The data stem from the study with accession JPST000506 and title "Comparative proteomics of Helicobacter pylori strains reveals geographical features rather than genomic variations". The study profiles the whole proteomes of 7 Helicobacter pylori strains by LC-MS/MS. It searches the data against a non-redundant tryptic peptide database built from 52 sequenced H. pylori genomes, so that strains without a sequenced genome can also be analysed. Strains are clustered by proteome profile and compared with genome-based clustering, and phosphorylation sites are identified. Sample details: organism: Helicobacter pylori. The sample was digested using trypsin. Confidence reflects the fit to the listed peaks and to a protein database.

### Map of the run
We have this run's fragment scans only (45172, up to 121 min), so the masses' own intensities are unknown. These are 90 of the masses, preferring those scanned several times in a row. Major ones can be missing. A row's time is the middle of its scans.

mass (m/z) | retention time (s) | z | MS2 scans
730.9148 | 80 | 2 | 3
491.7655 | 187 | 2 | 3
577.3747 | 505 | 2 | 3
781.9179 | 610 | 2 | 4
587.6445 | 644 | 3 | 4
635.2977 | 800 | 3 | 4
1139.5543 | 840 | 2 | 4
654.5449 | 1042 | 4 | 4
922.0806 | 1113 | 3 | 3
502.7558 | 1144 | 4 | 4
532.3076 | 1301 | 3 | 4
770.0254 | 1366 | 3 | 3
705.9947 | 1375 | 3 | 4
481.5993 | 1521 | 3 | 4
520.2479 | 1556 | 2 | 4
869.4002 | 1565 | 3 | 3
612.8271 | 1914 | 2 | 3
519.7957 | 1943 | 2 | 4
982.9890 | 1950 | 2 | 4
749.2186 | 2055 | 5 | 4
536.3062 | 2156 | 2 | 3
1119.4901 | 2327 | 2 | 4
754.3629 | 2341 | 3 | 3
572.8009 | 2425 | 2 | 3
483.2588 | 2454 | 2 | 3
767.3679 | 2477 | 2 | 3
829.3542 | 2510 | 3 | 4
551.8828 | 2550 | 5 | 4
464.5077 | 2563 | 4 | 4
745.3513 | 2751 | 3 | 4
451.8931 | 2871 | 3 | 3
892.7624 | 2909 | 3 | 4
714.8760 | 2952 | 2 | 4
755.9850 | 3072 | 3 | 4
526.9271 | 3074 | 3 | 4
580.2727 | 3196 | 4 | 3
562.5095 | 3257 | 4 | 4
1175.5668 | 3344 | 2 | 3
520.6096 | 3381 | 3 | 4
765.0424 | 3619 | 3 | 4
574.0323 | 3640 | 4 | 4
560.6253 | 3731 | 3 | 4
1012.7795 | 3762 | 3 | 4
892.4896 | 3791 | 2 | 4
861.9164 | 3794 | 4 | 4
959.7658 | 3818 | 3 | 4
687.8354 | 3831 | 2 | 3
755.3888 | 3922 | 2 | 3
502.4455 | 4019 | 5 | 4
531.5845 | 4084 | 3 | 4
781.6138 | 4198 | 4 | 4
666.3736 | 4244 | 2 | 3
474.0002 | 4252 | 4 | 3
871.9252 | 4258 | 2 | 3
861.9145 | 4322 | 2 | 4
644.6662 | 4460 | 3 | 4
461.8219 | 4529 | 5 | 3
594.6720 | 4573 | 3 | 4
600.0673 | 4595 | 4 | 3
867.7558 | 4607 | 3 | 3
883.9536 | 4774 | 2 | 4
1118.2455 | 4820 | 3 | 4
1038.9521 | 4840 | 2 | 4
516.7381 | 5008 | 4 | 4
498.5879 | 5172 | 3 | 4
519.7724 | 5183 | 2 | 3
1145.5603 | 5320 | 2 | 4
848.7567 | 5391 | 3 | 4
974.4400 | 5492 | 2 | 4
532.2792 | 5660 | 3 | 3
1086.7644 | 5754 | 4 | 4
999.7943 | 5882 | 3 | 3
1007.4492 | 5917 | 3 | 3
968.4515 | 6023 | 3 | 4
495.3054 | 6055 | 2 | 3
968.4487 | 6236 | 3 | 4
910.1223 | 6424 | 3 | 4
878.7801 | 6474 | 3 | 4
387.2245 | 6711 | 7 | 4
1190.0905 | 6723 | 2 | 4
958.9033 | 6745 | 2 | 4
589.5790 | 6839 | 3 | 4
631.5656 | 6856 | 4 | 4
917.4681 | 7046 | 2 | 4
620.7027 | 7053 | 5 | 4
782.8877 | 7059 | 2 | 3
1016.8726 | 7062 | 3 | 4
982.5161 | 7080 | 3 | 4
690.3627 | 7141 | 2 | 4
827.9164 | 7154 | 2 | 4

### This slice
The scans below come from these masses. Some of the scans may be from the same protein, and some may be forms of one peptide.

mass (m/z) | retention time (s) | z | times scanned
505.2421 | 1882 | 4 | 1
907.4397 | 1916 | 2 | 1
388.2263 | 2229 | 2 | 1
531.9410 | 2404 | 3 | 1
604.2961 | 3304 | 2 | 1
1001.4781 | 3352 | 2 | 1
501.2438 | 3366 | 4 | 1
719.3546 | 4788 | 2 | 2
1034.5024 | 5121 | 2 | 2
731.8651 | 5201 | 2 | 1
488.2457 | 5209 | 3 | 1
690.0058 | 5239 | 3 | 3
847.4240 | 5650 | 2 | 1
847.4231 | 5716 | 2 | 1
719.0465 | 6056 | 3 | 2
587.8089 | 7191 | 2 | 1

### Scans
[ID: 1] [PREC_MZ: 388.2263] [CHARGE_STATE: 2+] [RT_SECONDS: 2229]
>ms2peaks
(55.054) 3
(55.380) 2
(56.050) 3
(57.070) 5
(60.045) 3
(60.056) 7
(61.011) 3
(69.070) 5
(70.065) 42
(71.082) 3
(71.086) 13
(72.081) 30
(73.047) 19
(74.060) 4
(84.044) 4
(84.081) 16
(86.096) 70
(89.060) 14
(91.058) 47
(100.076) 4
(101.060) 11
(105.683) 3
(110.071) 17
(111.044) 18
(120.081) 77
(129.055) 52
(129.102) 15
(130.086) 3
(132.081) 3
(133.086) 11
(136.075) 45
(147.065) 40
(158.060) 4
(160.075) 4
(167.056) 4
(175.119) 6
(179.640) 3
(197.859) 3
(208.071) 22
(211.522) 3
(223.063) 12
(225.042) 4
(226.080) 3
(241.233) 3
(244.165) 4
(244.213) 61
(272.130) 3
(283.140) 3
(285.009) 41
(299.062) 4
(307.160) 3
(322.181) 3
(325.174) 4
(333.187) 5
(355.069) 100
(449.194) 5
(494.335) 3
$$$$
Top hit: unassigned

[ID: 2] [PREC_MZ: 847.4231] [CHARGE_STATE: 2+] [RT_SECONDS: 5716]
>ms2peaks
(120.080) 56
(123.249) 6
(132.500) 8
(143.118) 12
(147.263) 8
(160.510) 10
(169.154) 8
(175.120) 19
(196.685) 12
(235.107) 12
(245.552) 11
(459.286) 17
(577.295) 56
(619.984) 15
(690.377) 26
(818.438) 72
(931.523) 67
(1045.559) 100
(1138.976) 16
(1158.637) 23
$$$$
Top hit: FSDGEINIQISESVR
Confidence in the match: 99%
Competing matches: n/a
Source protein: Ribose-phosphate pyrophosphokinase (prs, Q9ZLA1)
Fragment matches: imm. F = 120.080, y1 = 175.120, b2 = 235.107, y5 = 577.295, y6 = 690.377, y7 = 818.438, y8 = 931.523, y9 = 1045.559, y10 = 1158.637

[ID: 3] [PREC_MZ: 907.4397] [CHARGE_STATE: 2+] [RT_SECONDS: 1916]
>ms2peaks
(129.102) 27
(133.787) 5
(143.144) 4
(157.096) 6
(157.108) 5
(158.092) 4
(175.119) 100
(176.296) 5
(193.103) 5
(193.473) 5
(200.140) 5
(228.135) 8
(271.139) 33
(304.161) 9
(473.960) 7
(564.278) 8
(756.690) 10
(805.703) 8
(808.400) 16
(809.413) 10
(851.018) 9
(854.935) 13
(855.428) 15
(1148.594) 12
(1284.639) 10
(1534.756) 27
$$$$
Top hit: KEDLDENYRAYLER
Confidence in the match: 60%
Competing matches: n/a
Source protein: DEAD/DEAH box helicase (EC574_05050, A0A438ZHZ3), if the peptide is right
Fragment matches: y1-18 = 157.108, y1-17 = 158.092, y1 = 175.119, y2 = 304.161

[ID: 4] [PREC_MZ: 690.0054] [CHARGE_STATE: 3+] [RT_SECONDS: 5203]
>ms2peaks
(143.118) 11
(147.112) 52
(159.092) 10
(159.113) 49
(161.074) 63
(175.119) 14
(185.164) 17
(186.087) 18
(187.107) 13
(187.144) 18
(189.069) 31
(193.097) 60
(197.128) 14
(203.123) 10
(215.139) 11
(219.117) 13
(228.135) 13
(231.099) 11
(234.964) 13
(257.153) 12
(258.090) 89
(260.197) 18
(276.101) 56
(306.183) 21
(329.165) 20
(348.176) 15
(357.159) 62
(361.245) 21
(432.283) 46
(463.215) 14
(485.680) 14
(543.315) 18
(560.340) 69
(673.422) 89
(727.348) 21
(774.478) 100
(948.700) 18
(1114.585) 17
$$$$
Top hit: GMSVFGQTEDNQTIQATIK
Confidence in the match: 99%
Competing matches: n/a
Source protein: Peptidyl-prolyl cis-trans isomerase (EGM89_04615, A0AB74KLW6)
Fragment matches: y1 = 147.112, internal SV-28 = 159.113, a2 = 161.074, internal GQ = 186.087, internal SV = 187.107, internal TI-28 = 187.144, b2 = 189.069, internal TI-18 = 197.128, internal TI = 215.139, internal TE = 231.099, b3-18 = 258.090, y2 = 260.197, b3 = 276.101, b4-18 = 357.159, y3 = 361.245, y4 = 432.283, y5-17 = 543.315, y5 = 560.340, y6 = 673.422, y7 = 774.478

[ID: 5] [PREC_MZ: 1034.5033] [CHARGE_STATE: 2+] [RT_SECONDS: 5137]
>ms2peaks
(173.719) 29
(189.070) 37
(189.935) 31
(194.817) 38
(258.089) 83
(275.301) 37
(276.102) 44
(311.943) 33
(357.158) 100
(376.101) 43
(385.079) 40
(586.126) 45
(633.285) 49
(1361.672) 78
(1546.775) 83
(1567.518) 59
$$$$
Top hit: GMSVFGQTEDNQTIQATIK
Confidence in the match: 60%
Competing matches: n/a
Source protein: Peptidyl-prolyl cis-trans isomerase (EGM89_04615, A0AB74KLW6), if the peptide is right
Fragment matches: b2 = 189.070, b3-18 = 258.089, b3 = 276.102, b4-18 = 357.158, y12 = 1361.672, y14 = 1546.775

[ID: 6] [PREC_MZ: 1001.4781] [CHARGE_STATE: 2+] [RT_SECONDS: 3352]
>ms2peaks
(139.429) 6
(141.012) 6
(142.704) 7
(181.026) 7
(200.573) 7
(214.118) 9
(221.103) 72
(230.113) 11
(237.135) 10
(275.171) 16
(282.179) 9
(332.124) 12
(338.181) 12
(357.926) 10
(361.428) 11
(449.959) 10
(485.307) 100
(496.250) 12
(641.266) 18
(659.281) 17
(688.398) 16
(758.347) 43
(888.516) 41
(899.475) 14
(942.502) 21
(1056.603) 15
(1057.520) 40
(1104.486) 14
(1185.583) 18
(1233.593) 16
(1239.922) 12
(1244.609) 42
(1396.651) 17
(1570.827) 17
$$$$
Top hit: DFSATHVMVDYNHPLAGK
Confidence in the match: 90%
Competing matches: n/a
Source protein: Peptidyl-prolyl cis-trans isomerase (EGM89_04615, A0AB74KLW6)
Fragment matches: y3 = 275.171, internal PLA = 282.179, b3-18 = 332.124, internal THV = 338.181, y5 = 485.307, b6-18 = 641.266, b6 = 659.281, b7 = 758.347, y8 = 899.475, y11 = 1244.609

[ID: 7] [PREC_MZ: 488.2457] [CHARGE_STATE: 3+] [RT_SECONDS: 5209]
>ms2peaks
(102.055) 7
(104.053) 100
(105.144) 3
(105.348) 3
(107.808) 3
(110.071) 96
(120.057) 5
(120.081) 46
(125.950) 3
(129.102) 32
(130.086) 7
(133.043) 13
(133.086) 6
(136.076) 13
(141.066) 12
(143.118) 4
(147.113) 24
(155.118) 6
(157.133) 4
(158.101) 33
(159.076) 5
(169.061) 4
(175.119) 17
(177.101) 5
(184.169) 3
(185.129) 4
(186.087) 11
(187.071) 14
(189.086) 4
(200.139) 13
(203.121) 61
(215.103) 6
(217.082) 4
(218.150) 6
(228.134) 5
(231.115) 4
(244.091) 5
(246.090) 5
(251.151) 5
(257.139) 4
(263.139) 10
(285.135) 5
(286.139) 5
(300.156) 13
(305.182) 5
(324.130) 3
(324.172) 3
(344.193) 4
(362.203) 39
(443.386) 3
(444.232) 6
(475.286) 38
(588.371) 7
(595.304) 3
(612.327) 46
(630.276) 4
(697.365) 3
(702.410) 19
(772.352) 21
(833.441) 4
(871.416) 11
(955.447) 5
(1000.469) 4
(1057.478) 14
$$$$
Top hit: ANESEVMNIIGSAK
Confidence in the match: 99%
Competing matches: n/a
Source protein: Ribose-phosphate pyrophosphokinase (prs, Q9ZLA1)
Fragment matches: imm. E = 102.055, imm. M = 104.053, y1-18 = 129.102, y1-17 = 130.086, y1 = 147.113, b2-17 = 169.061, b2 = 186.087, y2-18 = 200.139, y2 = 218.150, y3 = 305.182, y4-18 = 344.193, y4 = 362.203, y5 = 475.286, y6 = 588.371, b6 = 630.276, y7 = 702.410

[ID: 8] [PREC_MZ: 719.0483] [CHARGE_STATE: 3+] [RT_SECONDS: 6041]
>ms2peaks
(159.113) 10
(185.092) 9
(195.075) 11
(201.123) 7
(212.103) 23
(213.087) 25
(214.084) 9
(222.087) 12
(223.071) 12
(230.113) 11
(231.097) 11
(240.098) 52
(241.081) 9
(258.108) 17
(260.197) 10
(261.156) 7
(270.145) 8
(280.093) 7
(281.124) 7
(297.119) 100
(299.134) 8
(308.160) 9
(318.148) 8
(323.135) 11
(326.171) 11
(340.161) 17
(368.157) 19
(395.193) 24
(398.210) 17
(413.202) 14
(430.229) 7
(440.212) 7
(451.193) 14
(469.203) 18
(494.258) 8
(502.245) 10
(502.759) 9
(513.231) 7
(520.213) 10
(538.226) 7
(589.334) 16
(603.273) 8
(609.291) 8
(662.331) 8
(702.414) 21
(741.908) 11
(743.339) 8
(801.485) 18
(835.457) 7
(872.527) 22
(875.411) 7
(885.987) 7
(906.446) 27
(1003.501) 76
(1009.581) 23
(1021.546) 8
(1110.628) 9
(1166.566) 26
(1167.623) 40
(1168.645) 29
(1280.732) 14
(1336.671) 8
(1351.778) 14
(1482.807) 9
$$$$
Top hit: EQGATSVMALGTHAVLSGNAIK
Confidence in the match: 90%
Competing matches: n/a
Source protein: Ribose-phosphate pyrophosphokinase (prs, Q9ZLA1)
Fragment matches: a2 = 230.113, b2-18 = 240.098, b2-17 = 241.081, b2 = 258.108, y2 = 260.197, b3-18 = 297.119, internal SVM = 318.148, b4-18 = 368.157, b5-18 = 469.203, y6 = 589.334, y7 = 702.414, y15^2 = 741.908, y8 = 801.485, y9 = 872.527, y10 = 1009.581, y11 = 1110.628, y13 = 1280.732, y14 = 1351.778, y15 = 1482.807
Probably co-isolated: ETISVGTEGIYPPFTYHNK (3+), giving b2 = 231.097, y2 = 261.156, y5 = 662.331, y7 = 906.446, y8 = 1003.501, y9 = 1166.566, y11 = 1336.671

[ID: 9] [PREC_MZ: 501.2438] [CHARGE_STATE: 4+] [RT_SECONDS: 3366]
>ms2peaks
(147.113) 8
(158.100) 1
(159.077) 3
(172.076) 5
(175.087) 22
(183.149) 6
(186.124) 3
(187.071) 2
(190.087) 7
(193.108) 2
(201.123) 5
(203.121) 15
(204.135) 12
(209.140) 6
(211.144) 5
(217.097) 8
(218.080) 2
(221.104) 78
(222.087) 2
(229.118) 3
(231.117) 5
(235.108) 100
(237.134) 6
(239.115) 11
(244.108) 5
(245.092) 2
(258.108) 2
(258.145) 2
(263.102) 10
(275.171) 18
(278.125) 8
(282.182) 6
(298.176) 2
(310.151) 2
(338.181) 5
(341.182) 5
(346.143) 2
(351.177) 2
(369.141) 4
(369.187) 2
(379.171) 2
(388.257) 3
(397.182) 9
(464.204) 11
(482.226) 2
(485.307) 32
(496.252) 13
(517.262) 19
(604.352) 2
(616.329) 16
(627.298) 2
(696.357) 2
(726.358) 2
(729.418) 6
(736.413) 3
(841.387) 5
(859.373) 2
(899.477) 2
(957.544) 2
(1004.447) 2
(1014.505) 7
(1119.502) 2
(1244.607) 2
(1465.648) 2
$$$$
The same neutral mass as scan 6, at another charge and at about the same time. The peaks in common include scan 6's y3, y5, y8 and y11.
Top hit: DFSATHVMVDYNHPLAGK
Confidence in the match: 99%
Competing matches: n/a
Source protein: Peptidyl-prolyl cis-trans isomerase (EGM89_04615, A0AB74KLW6)
Fragment matches: y1 = 147.113, y2-18 = 186.124, y2 = 204.135, a2 = 235.108, b2-18 = 245.092, y3-17 = 258.145, b2 = 263.102, y3 = 275.171, internal PLA = 282.182, internal ATH = 310.151, internal THV = 338.181, internal MVD = 346.143, y4 = 388.257, internal SATH = 397.182, y5 = 485.307, y7 = 736.413, y8 = 899.477, y9 = 1014.505, y11 = 1244.607

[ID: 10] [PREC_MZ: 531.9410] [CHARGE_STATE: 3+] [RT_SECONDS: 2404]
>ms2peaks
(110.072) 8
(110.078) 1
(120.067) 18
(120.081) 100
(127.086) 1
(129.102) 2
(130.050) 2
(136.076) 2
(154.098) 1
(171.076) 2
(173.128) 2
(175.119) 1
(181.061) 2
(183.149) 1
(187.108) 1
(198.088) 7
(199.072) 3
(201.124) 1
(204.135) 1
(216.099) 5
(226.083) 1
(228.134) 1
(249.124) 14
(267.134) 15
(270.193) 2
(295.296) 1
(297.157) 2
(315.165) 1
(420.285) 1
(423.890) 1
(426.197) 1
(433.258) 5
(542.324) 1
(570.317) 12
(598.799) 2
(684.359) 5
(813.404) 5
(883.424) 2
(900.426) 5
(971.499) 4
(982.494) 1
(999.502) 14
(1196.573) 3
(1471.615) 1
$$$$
Top hit: RIYHNESVQSLFT
Confidence in the match: 99%
Competing matches: n/a
Source protein: Ribose-phosphate pyrophosphokinase (prs, Q9ZLA1)
Fragment matches: imm. H = 110.072, y1 = 120.067, imm. F = 120.081, b2-17^2 = 127.086, imm. Y = 136.076, internal SL-28 = 173.128, internal SV = 187.108, internal QS-18 = 198.088, internal SL = 201.124, internal QS = 216.099, internal VQ = 228.134, y2-18 = 249.124, y2 = 267.134, b2 = 270.193, internal SVQ-18 = 297.157, internal SVQ = 315.165, b3 = 433.258, a4 = 542.324, b4 = 570.317, b10-18^2 = 598.799, b5 = 684.359, b6 = 813.404, b7 = 900.426, b8 = 999.502, b10-18 = 1196.573

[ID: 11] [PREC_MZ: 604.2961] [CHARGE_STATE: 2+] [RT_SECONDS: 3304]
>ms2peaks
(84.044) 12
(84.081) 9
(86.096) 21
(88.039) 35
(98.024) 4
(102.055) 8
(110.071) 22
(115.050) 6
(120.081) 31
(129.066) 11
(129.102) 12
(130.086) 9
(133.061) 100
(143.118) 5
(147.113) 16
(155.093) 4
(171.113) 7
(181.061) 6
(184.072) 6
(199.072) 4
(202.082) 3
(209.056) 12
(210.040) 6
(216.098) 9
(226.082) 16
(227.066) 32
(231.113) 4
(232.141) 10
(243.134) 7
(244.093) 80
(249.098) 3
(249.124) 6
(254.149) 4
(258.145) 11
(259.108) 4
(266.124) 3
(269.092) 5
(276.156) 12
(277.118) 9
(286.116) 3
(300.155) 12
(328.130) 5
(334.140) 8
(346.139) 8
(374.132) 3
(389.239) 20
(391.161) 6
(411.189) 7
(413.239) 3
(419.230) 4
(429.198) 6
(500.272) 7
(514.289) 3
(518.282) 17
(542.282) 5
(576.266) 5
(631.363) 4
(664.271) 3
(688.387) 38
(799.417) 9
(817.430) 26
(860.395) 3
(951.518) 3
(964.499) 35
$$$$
Top hit: DQFEGIELEK
Confidence in the match: 99%
Competing matches: n/a
Source protein: Peptidyl-prolyl cis-trans isomerase (EGM89_04615, A0AB74KLW6)
Fragment matches: imm. E-18 = 84.044, imm. K-17 = 84.081, imm. L/I = 86.096, a1 = 88.039, imm. E = 102.055, imm. F = 120.081, y1-18 = 129.102, y1-17 = 130.086, internal GI-28 = 143.118, y1 = 147.113, internal GI = 171.113, a2 = 216.098, b2-18 = 226.082, b2-17 = 227.066, internal IE = 243.134, b2 = 244.093, internal FE-28 = 249.124, y2-18 = 258.145, internal FE-18 = 259.108, y2 = 276.156, internal FE = 277.118, internal EGI = 300.155, internal FEG = 334.140, b3-17 = 374.132, y3 = 389.239, b3 = 391.161, internal GIEL = 413.239, internal EGIE = 429.198, y4-18 = 500.272, y4 = 518.282, y5 = 631.363, y6 = 688.387, y7-18 = 799.417, y7 = 817.430, y8 = 964.499

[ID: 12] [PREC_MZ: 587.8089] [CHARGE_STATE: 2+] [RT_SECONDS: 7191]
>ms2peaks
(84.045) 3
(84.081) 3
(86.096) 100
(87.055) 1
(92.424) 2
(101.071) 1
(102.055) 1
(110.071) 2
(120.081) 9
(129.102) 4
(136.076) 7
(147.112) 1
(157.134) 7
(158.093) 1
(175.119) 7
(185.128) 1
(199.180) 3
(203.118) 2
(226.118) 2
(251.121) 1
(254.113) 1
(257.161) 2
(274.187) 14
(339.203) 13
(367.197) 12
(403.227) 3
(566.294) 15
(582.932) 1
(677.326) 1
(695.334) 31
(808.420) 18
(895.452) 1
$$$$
Top hit: [Gln->pyro-Glu]-QAALIEYEVR
Confidence in the match: 99%
Competing matches: n/a
Source protein: Peptidyl-prolyl cis-trans isomerase (EGM89_04615, A0AB74KLW6)
Fragment matches: a1 = 84.045, imm. L/I = 86.096, imm. Q = 101.071, imm. E = 102.055, imm. Y = 136.076, internal AL-28 = 157.134, y1-17 = 158.093, y1 = 175.119, internal AL = 185.128, a3 = 226.118, b3 = 254.113, y2-17 = 257.161, y2 = 274.187, a4 = 339.203, b4 = 367.197, y3 = 403.227, y4 = 566.294, y5-18 = 677.326, y5 = 695.334, y6 = 808.420

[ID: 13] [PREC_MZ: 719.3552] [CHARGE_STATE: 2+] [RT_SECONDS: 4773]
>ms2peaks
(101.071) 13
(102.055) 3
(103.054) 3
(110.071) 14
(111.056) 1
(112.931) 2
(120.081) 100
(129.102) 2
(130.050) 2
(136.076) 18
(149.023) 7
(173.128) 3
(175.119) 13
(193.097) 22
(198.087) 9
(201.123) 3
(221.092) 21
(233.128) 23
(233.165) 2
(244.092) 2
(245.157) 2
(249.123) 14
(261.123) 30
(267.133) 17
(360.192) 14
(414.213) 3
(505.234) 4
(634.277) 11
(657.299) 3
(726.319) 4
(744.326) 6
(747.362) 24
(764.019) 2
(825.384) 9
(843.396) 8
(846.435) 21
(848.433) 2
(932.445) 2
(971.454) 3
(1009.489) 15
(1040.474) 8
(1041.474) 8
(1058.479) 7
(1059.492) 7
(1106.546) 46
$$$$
Relative to scan 10, this peptide measures about 156.11 Da lighter. Shared peaks include that scan's y2. Shifted by that mass: scan 10's b4 to 414.213 (b3 here), b6 to 657.299 (b5 here), b7 to 744.326 (b6 here), b8 to 843.396 (b7 here).
Top hit: IYHNESVQSLFT
Confidence in the match: 99%
Competing matches: n/a
Source protein: Ribose-phosphate pyrophosphokinase (prs, Q9ZLA1)
Fragment matches: imm. Q = 101.071, y1-18 = 102.055, imm. H = 110.071, imm. F = 120.081, imm. Y = 136.076, internal SL-28 = 173.128, internal SL = 201.123, internal NE = 244.092, y2-18 = 249.123, y2 = 267.133, b3 = 414.213, b5 = 657.299, b6-18 = 726.319, b6 = 744.326, b7-18 = 825.384, b7 = 843.396, b8 = 971.454, b9-18 = 1040.474, b9-17 = 1041.474, b9 = 1058.479

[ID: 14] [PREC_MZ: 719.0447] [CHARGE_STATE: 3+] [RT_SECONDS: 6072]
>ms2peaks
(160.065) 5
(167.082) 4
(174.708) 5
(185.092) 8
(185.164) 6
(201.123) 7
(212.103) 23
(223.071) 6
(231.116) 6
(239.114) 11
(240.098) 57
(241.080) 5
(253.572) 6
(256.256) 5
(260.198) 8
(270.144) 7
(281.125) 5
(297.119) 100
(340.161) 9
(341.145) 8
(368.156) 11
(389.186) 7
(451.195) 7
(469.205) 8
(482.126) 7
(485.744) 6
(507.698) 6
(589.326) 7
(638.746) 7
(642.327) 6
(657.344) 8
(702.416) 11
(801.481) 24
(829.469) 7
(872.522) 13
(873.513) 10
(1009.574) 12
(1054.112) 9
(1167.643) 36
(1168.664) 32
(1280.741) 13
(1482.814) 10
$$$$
The same precursor as scan 8. The peaks in common include that scan's y2, y6, y7, y8, y9, y10, y13 and y15.
Top hit: EQGATSVMALGTHAVLSGNAIK
Confidence in the match: 90%
Competing matches: n/a
Source protein: Ribose-phosphate pyrophosphokinase (prs, Q9ZLA1)
Fragment matches: internal LS = 201.123, internal VM = 231.116, internal TH = 239.114, b2-18 = 240.098, b2-17 = 241.080, y2 = 260.198, b3-18 = 297.119, b4-18 = 368.156, internal SVMA = 389.186, b5-18 = 469.205, y6 = 589.326, y7 = 702.416, y8 = 801.481, y9 = 872.522, y10 = 1009.574, y12 = 1167.643, y13 = 1280.741, y15 = 1482.814

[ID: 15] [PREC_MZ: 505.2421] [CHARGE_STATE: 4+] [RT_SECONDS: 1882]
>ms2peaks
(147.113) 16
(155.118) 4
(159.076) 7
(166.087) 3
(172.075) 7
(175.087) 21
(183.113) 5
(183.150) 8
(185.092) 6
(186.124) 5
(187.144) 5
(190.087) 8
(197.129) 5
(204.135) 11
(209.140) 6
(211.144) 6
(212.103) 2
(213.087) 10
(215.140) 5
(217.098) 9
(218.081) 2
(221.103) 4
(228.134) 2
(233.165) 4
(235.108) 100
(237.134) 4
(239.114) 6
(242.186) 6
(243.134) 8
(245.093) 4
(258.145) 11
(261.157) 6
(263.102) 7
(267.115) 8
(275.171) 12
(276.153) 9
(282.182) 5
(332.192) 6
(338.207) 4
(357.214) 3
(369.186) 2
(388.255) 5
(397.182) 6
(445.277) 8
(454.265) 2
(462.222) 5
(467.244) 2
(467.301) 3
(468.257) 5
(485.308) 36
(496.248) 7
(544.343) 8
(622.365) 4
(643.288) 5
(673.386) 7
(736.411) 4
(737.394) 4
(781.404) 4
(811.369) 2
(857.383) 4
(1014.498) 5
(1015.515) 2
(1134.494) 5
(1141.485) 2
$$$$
Relative to scan 9, this peptide measures about 15.99 Da heavier. Recurring here: scan 9's b2, y1, y2, y3, y4, y5, y7 and y9.
Top hit: DFSATHVM[Oxidation]VDYNHPLAGK
Confidence in the match: 99%
Competing matches: n/a
Source protein: Peptidyl-prolyl cis-trans isomerase (EGM89_04615, A0AB74KLW6)
Fragment matches: y1 = 147.113, internal SA = 159.076, internal PL-28 = 183.150, y2-18 = 186.124, y2 = 204.135, internal HV-28 = 209.140, internal PL = 211.144, internal TH-18 = 221.103, a2 = 235.108, internal HV = 237.134, internal TH = 239.114, b2-18 = 245.093, y3-17 = 258.145, b2 = 263.102, y3 = 275.171, internal PLA = 282.182, y4 = 388.255, internal SATH = 397.182, y5 = 485.308, y6 = 622.365, y7 = 736.411, y9 = 1014.498

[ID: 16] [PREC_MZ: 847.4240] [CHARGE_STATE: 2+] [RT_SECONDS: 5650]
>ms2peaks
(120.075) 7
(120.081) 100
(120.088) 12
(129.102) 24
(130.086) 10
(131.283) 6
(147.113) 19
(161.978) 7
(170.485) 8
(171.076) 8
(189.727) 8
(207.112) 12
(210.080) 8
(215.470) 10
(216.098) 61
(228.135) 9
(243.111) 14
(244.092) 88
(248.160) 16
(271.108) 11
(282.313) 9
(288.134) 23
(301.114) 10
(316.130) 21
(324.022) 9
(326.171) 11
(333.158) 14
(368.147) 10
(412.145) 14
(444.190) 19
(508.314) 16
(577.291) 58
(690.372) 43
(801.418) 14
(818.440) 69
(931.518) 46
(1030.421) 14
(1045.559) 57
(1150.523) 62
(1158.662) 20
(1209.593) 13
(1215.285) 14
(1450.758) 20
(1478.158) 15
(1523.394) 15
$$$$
Same precursor as scan 2. The peaks in common include that scan's y5, y6, y7, y8, y9 and y10.
Top hit: FSDGEINIQISESVR
Confidence in the match: 90%
Competing matches: n/a
Source protein: Ribose-phosphate pyrophosphokinase (prs, Q9ZLA1)
Fragment matches: imm. F = 120.081, a2 = 207.112, y5 = 577.291, y6 = 690.372, y7-17 = 801.418, y7 = 818.440, y8 = 931.518, y9 = 1045.559, y10 = 1158.662

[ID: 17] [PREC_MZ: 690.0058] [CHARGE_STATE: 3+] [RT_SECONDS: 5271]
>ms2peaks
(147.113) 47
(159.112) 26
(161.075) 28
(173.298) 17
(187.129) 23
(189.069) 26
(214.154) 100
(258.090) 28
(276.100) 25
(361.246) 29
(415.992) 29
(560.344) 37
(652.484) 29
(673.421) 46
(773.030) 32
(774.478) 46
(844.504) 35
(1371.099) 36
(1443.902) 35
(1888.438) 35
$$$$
Same precursor as scan 4. Shared peaks include scan 4's b2, b3, y1, y3, y5, y6 and y7.
Top hit: GMSVFGQTEDNQTIQATIK
Confidence in the match: 90%
Competing matches: n/a
Source protein: Peptidyl-prolyl cis-trans isomerase (EGM89_04615, A0AB74KLW6)
Fragment matches: y1 = 147.113, a2 = 161.075, b2 = 189.069, b3-18 = 258.090, b3 = 276.100, y3 = 361.246, y5 = 560.344, y6 = 673.421, y7 = 774.478

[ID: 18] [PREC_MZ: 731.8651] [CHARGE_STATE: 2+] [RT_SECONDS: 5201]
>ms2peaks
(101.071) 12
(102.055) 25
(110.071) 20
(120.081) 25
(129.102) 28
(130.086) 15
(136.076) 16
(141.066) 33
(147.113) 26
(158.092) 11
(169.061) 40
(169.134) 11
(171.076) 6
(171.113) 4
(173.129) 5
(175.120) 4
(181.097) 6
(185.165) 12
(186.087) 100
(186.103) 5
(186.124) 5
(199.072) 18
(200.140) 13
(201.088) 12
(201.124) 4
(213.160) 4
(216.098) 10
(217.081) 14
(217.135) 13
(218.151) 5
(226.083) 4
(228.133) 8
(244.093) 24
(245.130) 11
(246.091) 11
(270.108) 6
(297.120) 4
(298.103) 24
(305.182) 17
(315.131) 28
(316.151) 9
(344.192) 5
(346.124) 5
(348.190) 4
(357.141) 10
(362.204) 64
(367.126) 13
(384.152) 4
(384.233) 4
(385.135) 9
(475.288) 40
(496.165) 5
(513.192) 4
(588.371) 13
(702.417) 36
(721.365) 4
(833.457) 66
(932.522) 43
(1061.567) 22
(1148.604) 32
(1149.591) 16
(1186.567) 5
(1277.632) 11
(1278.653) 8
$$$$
The same neutral mass as scan 7, at another charge and at about the same time. Shared peaks include that scan's b2, y1, y2, y3, y4, y5, y6 and y7.
Top hit: ANESEVMNIIGSAK
Confidence in the match: 99%
Competing matches: n/a
Source protein: Ribose-phosphate pyrophosphokinase (prs, Q9ZLA1)
Fragment matches: imm. E = 102.055, y1-18 = 129.102, y1-17 = 130.086, y1 = 147.113, a2 = 158.092, b2-17 = 169.061, internal IG = 171.113, b2 = 186.087, internal ES-18 = 199.072, y2-18 = 200.140, y2-17 = 201.124, internal GSA = 216.098, internal ES = 217.081, y2 = 218.151, internal NE-18 = 226.083, internal NI = 228.133, internal NE = 244.093, internal MN = 246.091, b3-18 = 297.120, b3-17 = 298.103, y3 = 305.182, b3 = 315.131, internal SEV = 316.151, y4-18 = 344.192, internal ESE = 346.124, y4 = 362.204, b4-18 = 384.152, b4-17 = 385.135, y5 = 475.288, b5-18 = 513.192, y6 = 588.371, y7 = 702.417, y8 = 833.457, y9 = 932.522, y10 = 1061.567, y11 = 1148.604, y12 = 1277.632

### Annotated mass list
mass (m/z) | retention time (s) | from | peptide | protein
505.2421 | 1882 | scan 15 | DFSATHVM[Oxidation]VDYNHPLAGK | Peptidyl-prolyl cis-trans isomerase (A0AB74KLW6)
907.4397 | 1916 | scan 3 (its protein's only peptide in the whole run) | KEDLDENYRAYLER (uncertain) | DEAD/DEAH box helicase (A0A438ZHZ3), if the peptide is right (rests on one peptide)
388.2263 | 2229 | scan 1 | unassigned | -
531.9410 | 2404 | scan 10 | RIYHNESVQSLFT | prs
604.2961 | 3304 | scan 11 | DQFEGIELEK | Peptidyl-prolyl cis-trans isomerase (A0AB74KLW6)
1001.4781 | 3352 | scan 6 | DFSATHVMVDYNHPLAGK | Peptidyl-prolyl cis-trans isomerase (A0AB74KLW6)
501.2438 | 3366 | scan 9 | DFSATHVMVDYNHPLAGK | Peptidyl-prolyl cis-trans isomerase (A0AB74KLW6)
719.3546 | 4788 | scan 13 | IYHNESVQSLFT | prs
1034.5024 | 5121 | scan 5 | GMSVFGQTEDNQTIQATIK (uncertain) | Peptidyl-prolyl cis-trans isomerase (A0AB74KLW6), if the peptide is right
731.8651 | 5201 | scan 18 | ANESEVMNIIGSAK | prs
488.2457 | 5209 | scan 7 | ANESEVMNIIGSAK | prs
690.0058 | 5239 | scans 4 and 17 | GMSVFGQTEDNQTIQATIK | Peptidyl-prolyl cis-trans isomerase (A0AB74KLW6)
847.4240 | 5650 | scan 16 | FSDGEINIQISESVR | prs
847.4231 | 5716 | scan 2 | FSDGEINIQISESVR | prs
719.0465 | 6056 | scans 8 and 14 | EQGATSVMALGTHAVLSGNAIK | prs
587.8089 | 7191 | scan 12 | [Gln->pyro-Glu]-QAALIEYEVR | Peptidyl-prolyl cis-trans isomerase (A0AB74KLW6)

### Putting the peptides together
- Scans 2, 7, 8, 10, 13, 14, 16 and 18: 5 peptides of Ribose-phosphate pyrophosphokinase (prs, Q9ZLA1). These scans cover residues 44-58, 206-219, 245-266 and 306-318 of its 318 residues.
- Scans 4, 6, 9, 11, 12, 15 and 17: 4 peptides of Peptidyl-prolyl cis-trans isomerase (EGM89_04615, A0AB74KLW6). These scans cover residues 11-20 and 87-133 of its 185 residues. Scan 5 may belong here too.